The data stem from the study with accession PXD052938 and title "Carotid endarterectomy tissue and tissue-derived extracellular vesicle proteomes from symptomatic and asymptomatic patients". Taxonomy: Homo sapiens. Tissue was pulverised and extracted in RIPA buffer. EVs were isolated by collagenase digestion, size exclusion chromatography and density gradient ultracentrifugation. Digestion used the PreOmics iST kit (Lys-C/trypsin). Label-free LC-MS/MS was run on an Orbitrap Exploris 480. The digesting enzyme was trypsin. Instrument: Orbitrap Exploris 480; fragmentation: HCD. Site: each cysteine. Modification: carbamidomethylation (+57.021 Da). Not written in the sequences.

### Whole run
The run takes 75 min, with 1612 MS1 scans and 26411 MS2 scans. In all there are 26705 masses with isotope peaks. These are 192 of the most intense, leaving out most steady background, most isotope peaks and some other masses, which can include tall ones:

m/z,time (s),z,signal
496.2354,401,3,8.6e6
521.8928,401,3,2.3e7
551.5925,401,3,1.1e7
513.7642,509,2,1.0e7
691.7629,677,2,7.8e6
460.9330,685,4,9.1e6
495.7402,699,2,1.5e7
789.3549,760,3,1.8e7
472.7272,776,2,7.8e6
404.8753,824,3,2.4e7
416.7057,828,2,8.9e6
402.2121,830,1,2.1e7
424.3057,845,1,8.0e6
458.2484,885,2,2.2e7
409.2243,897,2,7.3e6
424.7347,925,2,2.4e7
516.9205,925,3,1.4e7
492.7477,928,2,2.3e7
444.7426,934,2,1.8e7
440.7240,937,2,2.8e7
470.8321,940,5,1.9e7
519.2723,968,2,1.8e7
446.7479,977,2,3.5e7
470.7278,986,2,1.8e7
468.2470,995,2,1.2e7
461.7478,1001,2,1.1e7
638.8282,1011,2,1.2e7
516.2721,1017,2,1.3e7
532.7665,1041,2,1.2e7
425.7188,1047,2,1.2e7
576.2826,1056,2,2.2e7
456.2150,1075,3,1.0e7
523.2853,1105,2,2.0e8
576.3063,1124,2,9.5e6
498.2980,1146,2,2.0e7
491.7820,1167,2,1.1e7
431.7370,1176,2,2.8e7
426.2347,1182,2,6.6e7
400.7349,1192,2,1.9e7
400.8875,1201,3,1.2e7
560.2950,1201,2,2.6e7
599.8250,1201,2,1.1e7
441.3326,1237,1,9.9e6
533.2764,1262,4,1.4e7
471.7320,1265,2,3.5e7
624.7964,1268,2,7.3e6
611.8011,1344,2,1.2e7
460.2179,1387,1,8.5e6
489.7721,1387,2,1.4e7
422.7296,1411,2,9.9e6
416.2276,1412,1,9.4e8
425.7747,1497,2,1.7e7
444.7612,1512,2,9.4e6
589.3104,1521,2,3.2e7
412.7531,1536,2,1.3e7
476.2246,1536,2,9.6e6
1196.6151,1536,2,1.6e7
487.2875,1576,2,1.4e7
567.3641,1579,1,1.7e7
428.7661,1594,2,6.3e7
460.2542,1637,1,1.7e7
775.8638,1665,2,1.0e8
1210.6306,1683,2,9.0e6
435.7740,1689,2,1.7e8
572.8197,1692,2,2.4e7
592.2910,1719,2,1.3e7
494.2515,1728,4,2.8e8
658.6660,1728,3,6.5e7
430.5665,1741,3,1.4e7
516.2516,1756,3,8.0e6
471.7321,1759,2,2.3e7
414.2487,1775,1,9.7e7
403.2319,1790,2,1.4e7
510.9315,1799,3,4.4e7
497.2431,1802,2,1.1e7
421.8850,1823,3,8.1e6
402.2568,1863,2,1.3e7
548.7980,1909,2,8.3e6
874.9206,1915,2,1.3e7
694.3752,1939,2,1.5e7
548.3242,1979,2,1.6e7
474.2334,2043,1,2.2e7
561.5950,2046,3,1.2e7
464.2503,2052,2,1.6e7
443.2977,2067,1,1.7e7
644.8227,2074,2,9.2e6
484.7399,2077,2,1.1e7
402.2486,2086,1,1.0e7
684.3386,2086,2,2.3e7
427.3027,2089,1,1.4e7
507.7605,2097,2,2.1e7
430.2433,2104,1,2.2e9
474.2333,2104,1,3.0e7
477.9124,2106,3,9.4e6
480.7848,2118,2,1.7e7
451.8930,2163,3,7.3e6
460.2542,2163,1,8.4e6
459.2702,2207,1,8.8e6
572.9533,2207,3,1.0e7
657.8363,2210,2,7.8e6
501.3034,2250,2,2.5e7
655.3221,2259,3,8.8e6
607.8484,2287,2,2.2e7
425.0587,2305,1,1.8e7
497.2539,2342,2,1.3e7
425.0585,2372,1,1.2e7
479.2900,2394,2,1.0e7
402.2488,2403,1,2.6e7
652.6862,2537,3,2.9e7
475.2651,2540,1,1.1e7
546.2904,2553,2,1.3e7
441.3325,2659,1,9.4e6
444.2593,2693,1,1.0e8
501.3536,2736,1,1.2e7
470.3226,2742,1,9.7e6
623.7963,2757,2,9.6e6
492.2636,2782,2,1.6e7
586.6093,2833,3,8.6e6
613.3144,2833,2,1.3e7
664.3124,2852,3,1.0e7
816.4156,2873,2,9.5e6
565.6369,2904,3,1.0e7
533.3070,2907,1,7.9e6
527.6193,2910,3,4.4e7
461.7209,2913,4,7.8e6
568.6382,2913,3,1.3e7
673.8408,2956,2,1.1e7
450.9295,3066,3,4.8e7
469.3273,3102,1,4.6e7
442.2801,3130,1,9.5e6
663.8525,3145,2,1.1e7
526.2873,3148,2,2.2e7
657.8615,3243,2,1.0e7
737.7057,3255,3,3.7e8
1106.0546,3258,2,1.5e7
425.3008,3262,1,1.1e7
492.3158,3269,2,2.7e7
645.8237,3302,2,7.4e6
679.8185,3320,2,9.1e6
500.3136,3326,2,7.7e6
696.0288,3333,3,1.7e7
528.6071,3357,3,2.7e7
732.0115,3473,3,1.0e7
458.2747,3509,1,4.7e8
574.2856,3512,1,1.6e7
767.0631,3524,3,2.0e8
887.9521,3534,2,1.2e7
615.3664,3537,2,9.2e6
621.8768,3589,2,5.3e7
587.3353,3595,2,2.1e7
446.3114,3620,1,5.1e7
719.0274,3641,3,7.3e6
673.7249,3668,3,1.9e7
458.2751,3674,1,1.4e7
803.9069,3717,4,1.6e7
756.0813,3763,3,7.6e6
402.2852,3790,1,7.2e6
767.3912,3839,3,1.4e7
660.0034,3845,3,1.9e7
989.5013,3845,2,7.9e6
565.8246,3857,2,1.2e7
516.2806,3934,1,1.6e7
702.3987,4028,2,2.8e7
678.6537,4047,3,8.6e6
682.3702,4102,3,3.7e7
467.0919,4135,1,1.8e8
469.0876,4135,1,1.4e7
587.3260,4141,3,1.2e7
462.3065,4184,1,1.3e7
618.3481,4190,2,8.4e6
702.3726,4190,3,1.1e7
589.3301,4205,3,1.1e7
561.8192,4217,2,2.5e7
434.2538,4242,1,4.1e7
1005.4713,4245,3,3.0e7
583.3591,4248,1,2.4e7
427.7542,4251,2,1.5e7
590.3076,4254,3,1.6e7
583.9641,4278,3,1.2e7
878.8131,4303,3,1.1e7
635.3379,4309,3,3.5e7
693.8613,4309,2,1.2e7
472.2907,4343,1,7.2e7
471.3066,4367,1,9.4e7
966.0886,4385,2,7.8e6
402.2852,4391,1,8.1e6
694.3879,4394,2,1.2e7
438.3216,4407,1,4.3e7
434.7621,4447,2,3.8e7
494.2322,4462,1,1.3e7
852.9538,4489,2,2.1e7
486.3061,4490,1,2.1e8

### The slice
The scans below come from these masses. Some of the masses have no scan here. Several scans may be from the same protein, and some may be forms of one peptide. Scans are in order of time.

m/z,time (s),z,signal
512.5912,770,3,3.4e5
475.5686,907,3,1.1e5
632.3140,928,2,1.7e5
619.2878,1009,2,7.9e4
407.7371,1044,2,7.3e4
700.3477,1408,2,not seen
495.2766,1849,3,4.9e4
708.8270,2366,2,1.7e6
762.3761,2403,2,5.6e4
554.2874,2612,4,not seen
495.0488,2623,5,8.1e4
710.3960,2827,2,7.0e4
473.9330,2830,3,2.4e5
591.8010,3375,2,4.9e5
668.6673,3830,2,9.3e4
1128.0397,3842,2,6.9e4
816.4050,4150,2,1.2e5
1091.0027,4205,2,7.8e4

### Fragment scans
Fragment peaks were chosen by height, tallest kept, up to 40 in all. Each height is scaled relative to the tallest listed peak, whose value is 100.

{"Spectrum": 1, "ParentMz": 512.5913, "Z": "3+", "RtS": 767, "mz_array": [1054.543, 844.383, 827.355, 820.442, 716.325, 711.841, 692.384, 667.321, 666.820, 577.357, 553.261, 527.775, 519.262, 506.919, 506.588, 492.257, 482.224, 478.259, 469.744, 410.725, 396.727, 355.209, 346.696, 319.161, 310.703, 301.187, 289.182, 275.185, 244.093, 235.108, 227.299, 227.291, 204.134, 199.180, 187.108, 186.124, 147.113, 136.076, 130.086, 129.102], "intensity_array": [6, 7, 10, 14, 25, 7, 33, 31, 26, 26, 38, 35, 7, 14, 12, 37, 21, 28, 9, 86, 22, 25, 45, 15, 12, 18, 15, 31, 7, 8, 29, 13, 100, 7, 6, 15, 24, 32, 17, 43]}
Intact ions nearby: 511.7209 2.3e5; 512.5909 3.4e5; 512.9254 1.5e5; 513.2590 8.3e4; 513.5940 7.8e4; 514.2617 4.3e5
Match: LLRGHDQYAYDGK
Posterior probability: 0.99
Not ruled out: nothing close
Matched peaks: 204.13 = y(2), 410.73 = b(7)++, 346.70 = b(6)++, 129.10 = y(1)-H2O, 553.26 = y(5), 492.26 = b(8)++, 527.78 = b(9)++, 692.38 = b(6), 136.08 = immonium Y, 667.32 = b(11)++ isotope, 577.36 = b(5), 666.82 = b(11)++, 716.33 = y(6), 147.11 = y(1), 482.22 = y(4), 130.09 = y(1)-NH3, 319.16 = y(3), 186.12 = y(2)-H2O, 289.18 = b(5)++, 506.92 = p-NH3+++, 820.44 = b(7), 506.59 = p-H2O+++, 827.36 = y(7)-NH3, 235.11 = YA internal, 519.26 = b(9)-NH3++, 244.09 = DQ internal, 711.84 = y(12)++, 199.18 = a(2), 844.38 = y(7), 1054.54 = b(9), 187.11 = y(2)-NH3

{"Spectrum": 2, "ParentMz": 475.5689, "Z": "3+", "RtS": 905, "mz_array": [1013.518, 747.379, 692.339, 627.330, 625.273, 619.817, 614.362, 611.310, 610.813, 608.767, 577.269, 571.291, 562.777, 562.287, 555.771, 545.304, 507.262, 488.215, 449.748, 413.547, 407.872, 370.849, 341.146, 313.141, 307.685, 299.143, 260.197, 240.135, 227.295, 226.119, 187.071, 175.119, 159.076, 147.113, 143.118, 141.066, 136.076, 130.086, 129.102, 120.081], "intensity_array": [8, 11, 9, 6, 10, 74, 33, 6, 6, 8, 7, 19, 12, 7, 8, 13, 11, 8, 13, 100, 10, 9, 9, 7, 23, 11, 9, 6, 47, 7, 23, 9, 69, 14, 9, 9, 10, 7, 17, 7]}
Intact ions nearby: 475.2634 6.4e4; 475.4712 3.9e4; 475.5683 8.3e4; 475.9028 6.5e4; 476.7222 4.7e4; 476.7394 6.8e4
Match: DAPQDFHPDRVK
Posterior probability: 0.99
Not ruled out: nothing close
Matched peaks: 413.55 = y(10)+++, 619.82 = y(10)++, 159.08 = a(2), 614.36 = y(5), 187.07 = b(2), 307.69 = y(5)++, 571.29 = y(9)++, 129.10 = y(1)-H2O, 147.11 = y(1), 449.75 = y(7)++, 562.78 = y(9)-NH3++, 507.26 = y(8)++, 625.27 = PQDFH internal, 341.15 = PQD internal, 1013.52 = y(8), 488.22 = PQDF internal, 120.08 = immonium F, 226.12 = PQ internal, 562.29 = y(9)-H2O++, 130.09 = y(1)-NH3, 611.31 = y(10)-NH3++, 610.81 = y(10)-H2O++

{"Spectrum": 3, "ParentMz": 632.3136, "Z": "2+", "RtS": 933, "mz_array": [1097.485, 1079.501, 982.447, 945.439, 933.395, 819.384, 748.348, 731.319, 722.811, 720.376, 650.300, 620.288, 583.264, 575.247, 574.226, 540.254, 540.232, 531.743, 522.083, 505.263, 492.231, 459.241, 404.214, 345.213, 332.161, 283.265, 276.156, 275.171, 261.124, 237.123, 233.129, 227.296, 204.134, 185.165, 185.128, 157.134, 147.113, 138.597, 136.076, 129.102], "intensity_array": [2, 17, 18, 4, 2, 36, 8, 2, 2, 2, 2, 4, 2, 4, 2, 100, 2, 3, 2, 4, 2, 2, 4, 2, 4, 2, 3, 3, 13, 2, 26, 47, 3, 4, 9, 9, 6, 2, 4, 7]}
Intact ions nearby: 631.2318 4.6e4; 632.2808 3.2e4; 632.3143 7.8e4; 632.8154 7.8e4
Match: LAPYAQDTQEK
Posterior probability: 0.99
Not ruled out: nothing close
Matched peaks: 540.25 = y(9)++, 819.38 = y(7), 233.13 = PY-CO internal, 982.45 = y(8), 1079.50 = y(9), 261.12 = PY internal, 185.13 = b(2), 157.13 = a(2), 748.35 = y(6), 129.10 = y(1)-H2O, 147.11 = y(1), 620.29 = y(5), 404.21 = y(3), 332.16 = APY internal, 505.26 = y(4), 136.08 = immonium Y, 575.25 = PYAQD internal, 531.74 = y(9)-NH3++, 276.16 = y(2), 731.32 = y(6)-NH3

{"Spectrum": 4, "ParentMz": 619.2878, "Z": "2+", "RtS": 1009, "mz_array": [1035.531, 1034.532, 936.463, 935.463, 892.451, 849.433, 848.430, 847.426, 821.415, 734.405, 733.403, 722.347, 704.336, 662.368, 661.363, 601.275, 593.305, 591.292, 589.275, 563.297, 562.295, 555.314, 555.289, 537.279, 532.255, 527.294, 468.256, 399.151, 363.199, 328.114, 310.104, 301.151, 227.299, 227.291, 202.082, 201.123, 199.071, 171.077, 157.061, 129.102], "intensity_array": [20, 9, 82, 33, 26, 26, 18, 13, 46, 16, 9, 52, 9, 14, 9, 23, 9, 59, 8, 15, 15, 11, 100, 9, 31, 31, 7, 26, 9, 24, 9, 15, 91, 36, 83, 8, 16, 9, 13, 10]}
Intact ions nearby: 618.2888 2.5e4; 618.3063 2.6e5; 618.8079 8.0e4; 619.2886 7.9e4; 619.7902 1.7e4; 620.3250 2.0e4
Match: ESEAVEW[Trp->Kynurenin]QQK
Posterior probability: 0.40
Not ruled out: another sequence or form - 0.60
Matched peaks: 722.35 = y(5), 821.42 = y(6), 892.45 = y(7), 399.15 = b(4)-H2O, 328.11 = b(3)-H2O, 199.07 = b(2)-H2O, 129.10 = y(1)-H2O, 593.31 = y(4), 704.34 = y(5)-H2O

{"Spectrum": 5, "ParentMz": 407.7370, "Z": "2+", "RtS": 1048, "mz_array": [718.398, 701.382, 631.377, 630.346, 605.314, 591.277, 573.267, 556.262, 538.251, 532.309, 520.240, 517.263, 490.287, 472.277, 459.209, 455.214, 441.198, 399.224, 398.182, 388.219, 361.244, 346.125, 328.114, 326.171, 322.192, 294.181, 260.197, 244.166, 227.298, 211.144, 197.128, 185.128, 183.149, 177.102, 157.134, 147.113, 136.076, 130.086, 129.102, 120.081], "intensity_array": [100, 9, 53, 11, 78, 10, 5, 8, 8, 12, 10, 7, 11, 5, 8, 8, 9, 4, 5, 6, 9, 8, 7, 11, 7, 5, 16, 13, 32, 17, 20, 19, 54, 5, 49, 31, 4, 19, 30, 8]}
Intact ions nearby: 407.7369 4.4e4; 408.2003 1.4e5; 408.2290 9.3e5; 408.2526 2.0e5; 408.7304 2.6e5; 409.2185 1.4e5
Match: LAIEGPSK
Posterior probability: 0.98
Not ruled out: nothing close
Matched peaks: 157.13 = a(2), 147.11 = y(1), 129.10 = y(1)-H2O, 185.13 = b(2), 130.09 = y(1)-NH3, 630.35 = y(6), 701.38 = y(7), 517.26 = y(5), 388.22 = y(4), 399.22 = p-NH3++

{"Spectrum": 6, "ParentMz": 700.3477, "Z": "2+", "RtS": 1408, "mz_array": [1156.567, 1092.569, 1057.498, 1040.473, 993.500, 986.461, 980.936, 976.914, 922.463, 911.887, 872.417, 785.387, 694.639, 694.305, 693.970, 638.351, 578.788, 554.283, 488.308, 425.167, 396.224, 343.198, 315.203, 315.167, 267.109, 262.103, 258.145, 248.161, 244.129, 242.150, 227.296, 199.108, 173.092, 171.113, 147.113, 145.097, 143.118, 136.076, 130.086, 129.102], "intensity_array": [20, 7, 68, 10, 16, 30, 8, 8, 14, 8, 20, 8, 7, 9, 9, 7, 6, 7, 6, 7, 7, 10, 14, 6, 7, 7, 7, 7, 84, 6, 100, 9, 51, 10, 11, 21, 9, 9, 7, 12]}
Match: TAAVANSM[Oxidation]NYLTK
Posterior probability: 0.99
Not ruled out: nothing close
Matched peaks: 244.13 = b(3), 1057.50 = y(9), 173.09 = b(2), 986.46 = y(8), 145.10 = a(2), 1156.57 = y(10), 872.42 = y(7), 993.50 = y(9)-CH4SO, 315.20 = a(4), 922.46 = y(8)-CH4SO, 129.10 = y(1)-H2O, 147.11 = y(1), 1040.47 = y(9)-NH3, 171.11 = AV internal, 343.20 = b(4), 136.08 = immonium Y, 143.12 = AV-CO internal, 785.39 = y(6), 1092.57 = y(10)-CH4SO, 248.16 = y(2), 396.22 = b(5)-H2O, 638.35 = y(5), 130.09 = y(1)-NH3, 242.15 = AAV internal, 578.79 = y(10)++

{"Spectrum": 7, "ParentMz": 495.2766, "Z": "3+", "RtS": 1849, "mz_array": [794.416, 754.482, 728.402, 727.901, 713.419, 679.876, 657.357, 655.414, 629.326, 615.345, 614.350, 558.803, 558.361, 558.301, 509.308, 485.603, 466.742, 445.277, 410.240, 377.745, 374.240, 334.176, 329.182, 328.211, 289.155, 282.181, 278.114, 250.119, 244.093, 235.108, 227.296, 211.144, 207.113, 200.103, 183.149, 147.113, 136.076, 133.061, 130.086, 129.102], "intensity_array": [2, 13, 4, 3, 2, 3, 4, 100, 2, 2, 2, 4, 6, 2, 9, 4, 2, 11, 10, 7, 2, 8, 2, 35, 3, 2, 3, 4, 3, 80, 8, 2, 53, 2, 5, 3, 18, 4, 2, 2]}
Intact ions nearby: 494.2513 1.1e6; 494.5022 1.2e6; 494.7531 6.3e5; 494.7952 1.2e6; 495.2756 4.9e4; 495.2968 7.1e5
Match: TIAAGTAAIGYLAYK
Posterior probability: 0.45
Not ruled out: SPVEVAQDVLAAVGK as its M+1 isotope - 0.30; another sequence or form - 0.25
Matched peaks, assuming the first: 136.08 = immonium Y, 657.36 = b(8), 147.11 = y(1), 129.10 = y(1)-H2O, 329.18 = y(5)++, 130.09 = y(1)-NH3

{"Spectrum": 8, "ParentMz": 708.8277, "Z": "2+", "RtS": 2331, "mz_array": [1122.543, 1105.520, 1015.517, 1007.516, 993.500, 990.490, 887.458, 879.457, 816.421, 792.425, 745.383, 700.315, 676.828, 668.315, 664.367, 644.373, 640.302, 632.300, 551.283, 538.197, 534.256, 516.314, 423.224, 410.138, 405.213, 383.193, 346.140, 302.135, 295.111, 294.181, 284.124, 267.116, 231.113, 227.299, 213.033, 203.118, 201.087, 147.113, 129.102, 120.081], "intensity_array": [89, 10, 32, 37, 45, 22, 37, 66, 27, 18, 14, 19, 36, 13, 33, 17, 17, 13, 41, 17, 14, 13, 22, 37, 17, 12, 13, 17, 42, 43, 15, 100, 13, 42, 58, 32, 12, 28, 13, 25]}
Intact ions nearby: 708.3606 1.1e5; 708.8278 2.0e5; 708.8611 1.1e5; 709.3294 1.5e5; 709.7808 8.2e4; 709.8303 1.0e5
Match: M[Oxidation]FDQSQIQEFK
Posterior probability: 0.99
Not ruled out: nothing close
Matched peaks: 267.12 = a(2), 1122.54 = y(9), 879.46 = y(7), 294.18 = y(2), 295.11 = b(2), 551.28 = y(4), 410.14 = b(3), 1007.52 = y(8), 676.83 = p-CH4SO++, 664.37 = y(5), 147.11 = y(1), 120.08 = immonium F, 423.22 = y(3), 990.49 = y(8)-NH3, 700.32 = p-NH3++, 792.43 = y(6), 405.21 = y(3)-H2O, 538.20 = b(4), 534.26 = y(4)-NH3, 231.11 = b(2)-CH4SO, 129.10 = y(1)-H2O, 346.14 = b(3)-CH4SO, 1105.52 = y(9)-NH3

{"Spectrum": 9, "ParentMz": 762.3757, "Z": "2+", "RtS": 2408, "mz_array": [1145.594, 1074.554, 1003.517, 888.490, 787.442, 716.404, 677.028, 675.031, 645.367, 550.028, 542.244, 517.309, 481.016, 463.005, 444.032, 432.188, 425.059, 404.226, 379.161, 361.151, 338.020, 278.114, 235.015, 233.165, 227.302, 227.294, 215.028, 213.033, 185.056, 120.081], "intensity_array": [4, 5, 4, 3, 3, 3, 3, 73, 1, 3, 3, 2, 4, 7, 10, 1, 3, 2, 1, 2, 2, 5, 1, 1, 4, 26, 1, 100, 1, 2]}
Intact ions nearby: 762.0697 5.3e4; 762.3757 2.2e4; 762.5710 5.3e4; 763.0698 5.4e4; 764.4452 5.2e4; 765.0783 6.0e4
Match: SW[Trp->Kynurenin]TAADTAAQITQR
Posterior probability: 0.40
Not ruled out: another sequence or form - 0.60
Matched peaks: 278.11 = b(2), 1074.55 = y(10), 1003.52 = y(9), 1145.59 = y(11), 888.49 = y(8), 787.44 = y(7), 716.40 = y(6), 404.23 = y(3), 361.15 = b(3)-H2O, 517.31 = y(4), 379.16 = b(3), 432.19 = b(4)-H2O, 645.37 = y(5)

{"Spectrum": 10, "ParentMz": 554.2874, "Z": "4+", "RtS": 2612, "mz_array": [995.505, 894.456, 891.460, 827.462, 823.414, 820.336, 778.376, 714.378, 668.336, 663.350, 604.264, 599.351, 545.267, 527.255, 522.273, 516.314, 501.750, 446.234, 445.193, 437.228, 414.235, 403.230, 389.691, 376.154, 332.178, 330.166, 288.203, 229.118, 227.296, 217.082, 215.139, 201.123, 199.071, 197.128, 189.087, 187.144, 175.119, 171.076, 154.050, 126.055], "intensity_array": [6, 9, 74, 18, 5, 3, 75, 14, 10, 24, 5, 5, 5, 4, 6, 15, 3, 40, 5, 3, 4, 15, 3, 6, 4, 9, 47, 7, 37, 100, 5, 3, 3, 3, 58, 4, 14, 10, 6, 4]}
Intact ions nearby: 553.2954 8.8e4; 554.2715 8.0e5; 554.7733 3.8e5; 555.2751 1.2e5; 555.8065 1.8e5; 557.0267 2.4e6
Match: no reliable match

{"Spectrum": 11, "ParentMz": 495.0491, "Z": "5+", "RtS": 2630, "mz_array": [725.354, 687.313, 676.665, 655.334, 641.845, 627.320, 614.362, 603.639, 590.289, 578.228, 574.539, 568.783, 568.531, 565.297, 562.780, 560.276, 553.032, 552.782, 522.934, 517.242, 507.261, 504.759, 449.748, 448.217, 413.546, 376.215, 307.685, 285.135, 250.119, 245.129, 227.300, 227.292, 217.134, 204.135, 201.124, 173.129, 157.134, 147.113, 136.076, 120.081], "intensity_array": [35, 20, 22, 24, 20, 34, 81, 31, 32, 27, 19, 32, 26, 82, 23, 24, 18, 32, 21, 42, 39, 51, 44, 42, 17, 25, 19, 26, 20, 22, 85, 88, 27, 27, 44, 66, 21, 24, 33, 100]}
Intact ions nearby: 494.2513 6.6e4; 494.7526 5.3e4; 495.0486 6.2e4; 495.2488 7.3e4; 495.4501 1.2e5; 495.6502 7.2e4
Against scan 2, this peptide measures about 1046.52 Da heavier. Shared peaks include scan 2's y(1), y(5), y(5)++, y(7)++, y(8)++ and y(10)+++.
Match: LSPFM[Oxidation]ADIRDAPQDFHPDRVK
Posterior probability: 0.99
Not ruled out: nothing close
Matched peaks: 120.08 = immonium F, 565.30 = y(14)+++, 614.36 = y(5), 173.13 = a(2), 449.75 = y(7)++, 201.12 = b(2), 507.26 = y(8)++, 725.35 = y(18)+++, 627.32 = y(16)+++, 603.64 = y(15)+++, 217.13 = PF-CO internal, 578.23 = PFM[Oxidation]AD internal, 285.14 = FH internal, 376.22 = y(6)++, 147.11 = y(1), 655.33 = y(11)++, 562.78 = y(9)-NH3++, 245.13 = PF internal, 307.69 = y(5)++, 413.55 = y(10)+++

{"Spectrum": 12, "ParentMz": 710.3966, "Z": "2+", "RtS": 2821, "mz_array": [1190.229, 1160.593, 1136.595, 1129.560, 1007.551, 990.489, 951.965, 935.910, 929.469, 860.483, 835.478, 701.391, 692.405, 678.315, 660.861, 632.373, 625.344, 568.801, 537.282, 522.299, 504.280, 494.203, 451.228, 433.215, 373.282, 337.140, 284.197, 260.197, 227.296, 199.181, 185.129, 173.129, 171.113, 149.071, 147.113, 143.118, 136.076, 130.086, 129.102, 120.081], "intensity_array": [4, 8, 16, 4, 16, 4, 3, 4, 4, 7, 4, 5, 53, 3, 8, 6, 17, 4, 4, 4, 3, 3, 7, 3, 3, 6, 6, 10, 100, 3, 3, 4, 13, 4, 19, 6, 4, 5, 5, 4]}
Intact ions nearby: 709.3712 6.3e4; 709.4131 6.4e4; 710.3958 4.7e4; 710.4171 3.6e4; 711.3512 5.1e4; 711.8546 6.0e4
Match: VALEFLDRESIK
Posterior probability: 0.99
Not ruled out: nothing close
Matched peaks: 147.11 = y(1), 625.34 = y(10)++, 1136.60 = y(9), 1007.55 = y(8), 171.11 = b(2), 260.20 = y(2), 660.86 = y(11)++, 1160.59 = b(10), 860.48 = y(7), 284.20 = b(3), 632.37 = y(5), 143.12 = a(2), 701.39 = p-H2O++, 130.09 = y(1)-NH3, 129.10 = y(1)-H2O, 120.08 = immonium F, 537.28 = b(9)++, 568.80 = y(9)++, 504.28 = y(8)++, 185.13 = AL internal

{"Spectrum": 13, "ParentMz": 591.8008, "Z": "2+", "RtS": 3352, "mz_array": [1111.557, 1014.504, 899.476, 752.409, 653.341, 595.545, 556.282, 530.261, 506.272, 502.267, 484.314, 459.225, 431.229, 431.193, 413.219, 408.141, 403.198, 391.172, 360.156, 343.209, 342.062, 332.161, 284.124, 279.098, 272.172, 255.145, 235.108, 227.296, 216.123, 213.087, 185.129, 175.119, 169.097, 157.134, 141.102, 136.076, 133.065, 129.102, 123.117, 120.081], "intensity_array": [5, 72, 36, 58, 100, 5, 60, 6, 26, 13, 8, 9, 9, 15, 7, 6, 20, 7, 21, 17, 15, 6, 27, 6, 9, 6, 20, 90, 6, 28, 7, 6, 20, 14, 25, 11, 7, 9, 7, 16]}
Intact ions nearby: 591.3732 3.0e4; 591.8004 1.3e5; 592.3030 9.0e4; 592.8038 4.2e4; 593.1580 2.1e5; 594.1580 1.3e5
Match: APDFVFYAPR
Posterior probability: 0.99
Not ruled out: nothing close
Matched peaks: 653.34 = y(5), 1014.50 = y(8), 556.28 = y(9)++, 752.41 = y(6), 899.48 = y(7), 213.09 = PD internal, 284.12 = b(3), 506.27 = y(4), 141.10 = a(2), 360.16 = PDF internal, 235.11 = YA internal, 403.20 = a(4), 169.10 = b(2), 343.21 = y(3), 120.08 = immonium F, 431.19 = b(4), 502.27 = a(5), 136.08 = immonium Y, 272.17 = y(2), 459.23 = PDFV internal, 255.15 = y(2)-NH3, 175.12 = y(1), 332.16 = YAP internal, 530.26 = b(5), 1111.56 = y(9)

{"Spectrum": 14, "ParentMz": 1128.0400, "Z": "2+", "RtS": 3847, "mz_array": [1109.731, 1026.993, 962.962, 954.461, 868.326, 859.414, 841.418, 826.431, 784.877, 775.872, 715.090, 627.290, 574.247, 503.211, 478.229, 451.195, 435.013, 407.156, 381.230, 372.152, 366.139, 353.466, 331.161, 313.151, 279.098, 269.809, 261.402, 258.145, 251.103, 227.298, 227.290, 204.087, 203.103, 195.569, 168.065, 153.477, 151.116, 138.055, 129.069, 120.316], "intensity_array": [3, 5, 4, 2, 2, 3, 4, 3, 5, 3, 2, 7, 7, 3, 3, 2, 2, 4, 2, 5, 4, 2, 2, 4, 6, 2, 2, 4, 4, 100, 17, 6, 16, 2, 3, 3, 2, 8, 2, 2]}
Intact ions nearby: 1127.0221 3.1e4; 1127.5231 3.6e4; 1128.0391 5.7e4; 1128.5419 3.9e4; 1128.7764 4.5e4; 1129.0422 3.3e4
Match: FGGEHVPNSPFQVTALAGDQPS
Posterior probability: 0.90
Not ruled out: nothing close
Matched peaks: 203.10 = y(2), 627.29 = b(6), 574.25 = y(6), 372.15 = AGDQ internal, 1026.99 = b(20)++, 784.88 = b(15)++, 313.15 = y(3)-H2O, 841.42 = b(16)++, 962.96 = b(19)++, 775.87 = b(15)-H2O++, 859.41 = y(9), 503.21 = y(5), 331.16 = y(3)

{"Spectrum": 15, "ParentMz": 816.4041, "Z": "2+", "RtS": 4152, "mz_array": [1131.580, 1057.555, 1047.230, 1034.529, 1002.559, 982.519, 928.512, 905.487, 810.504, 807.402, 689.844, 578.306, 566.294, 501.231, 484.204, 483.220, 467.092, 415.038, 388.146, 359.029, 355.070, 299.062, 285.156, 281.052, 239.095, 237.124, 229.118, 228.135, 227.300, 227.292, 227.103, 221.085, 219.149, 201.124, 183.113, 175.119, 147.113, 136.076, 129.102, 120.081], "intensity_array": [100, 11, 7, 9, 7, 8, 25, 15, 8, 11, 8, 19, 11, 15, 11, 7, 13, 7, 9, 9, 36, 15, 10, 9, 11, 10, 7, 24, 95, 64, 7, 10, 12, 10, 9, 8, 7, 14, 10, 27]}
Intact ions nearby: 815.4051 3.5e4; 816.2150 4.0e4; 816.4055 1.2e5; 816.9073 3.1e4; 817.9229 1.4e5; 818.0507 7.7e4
Match: LNGTDPEDVIRNAFA
Posterior probability: 0.99
Not ruled out: nothing close
Matched peaks: 1131.58 = y(10), 120.08 = immonium F, 228.14 = b(2), 578.31 = y(5), 905.49 = y(8), 501.23 = b(5), 484.20 = b(5)-NH3, 807.40 = p-H2O++, 566.29 = y(10)++, 285.16 = b(3), 237.12 = y(2), 1034.53 = y(9), 388.15 = NGTD internal, 483.22 = b(5)-H2O

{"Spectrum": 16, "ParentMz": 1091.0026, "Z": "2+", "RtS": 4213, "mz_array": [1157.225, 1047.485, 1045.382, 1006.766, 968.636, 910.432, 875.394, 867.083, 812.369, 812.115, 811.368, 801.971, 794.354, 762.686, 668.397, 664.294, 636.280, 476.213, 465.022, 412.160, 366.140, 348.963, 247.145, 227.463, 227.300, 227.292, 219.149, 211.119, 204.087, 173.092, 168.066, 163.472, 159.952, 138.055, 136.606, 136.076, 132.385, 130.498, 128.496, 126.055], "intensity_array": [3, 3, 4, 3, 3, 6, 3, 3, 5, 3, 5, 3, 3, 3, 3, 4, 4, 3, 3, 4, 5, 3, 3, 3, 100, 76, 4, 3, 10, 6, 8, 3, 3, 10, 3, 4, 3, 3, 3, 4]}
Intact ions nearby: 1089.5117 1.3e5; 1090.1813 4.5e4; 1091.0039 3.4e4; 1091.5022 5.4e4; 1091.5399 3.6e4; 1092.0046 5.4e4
Match: VFNDYTAVPDLYFENAM[Oxidation]R
Posterior probability: 0.90
Not ruled out: nothing close
Matched peaks: 910.43 = b(8), 811.37 = b(7), 136.08 = immonium Y, 636.28 = y(5), 219.15 = a(2), 476.21 = b(4), 247.15 = b(2)

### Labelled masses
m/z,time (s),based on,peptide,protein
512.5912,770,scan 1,LLRGHDQYAYDGK,HLA-B
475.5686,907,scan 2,DAPQDFHPDRVK,FLNA
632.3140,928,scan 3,LAPYAQDTQEK,APOA4
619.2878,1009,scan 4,ESEAVEW[Trp->Kynurenin]QQK (only a guess),"MSN, if the peptide is right"
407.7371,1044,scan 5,LAIEGPSK,FLNA (or a close relative)
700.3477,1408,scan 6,TAAVANSM[Oxidation]NYLTK,UGGT1
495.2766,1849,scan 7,TIAAGTAAIGYLAYK (only a guess),"CISD1, if the peptide is right"
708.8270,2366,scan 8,M[Oxidation]FDQSQIQEFK,MYL9 (or a close relative)
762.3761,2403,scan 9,SW[Trp->Kynurenin]TAADTAAQITQR (only a guess),"HLA-B (or a close relative), if the peptide is right"
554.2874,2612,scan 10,no label,-
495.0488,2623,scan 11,LSPFM[Oxidation]ADIRDAPQDFHPDRVK,FLNA
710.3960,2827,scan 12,VALEFLDRESIK,FLNA (or a close relative)
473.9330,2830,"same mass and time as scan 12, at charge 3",VALEFLDRESIK,FLNA (or a close relative)
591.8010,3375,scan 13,APDFVFYAPR,MSN (or a close relative)
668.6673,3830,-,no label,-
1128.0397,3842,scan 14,FGGEHVPNSPFQVTALAGDQPS,FLNA
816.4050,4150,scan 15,LNGTDPEDVIRNAFA,MYL9 (or a close relative)
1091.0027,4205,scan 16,VFNDYTAVPDLYFENAM[Oxidation]R,ECE1

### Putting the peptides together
- Scans 2, 5, 11, 12 and 14: 5 peptides of Filamin-A (FLNA, P21333). These scans cover residues 109-120, 656-676, 1726-1747 and 1900-1907 of its 2647 residues. 2 of the peptides could also come from a close relative.
- Scans 8 and 15: 2 peptides of Myosin regulatory light polypeptide 9 (MYL9, P24844). These scans cover residues 25-35 and 94-108 of its 172 residues. Each could also come from a close relative.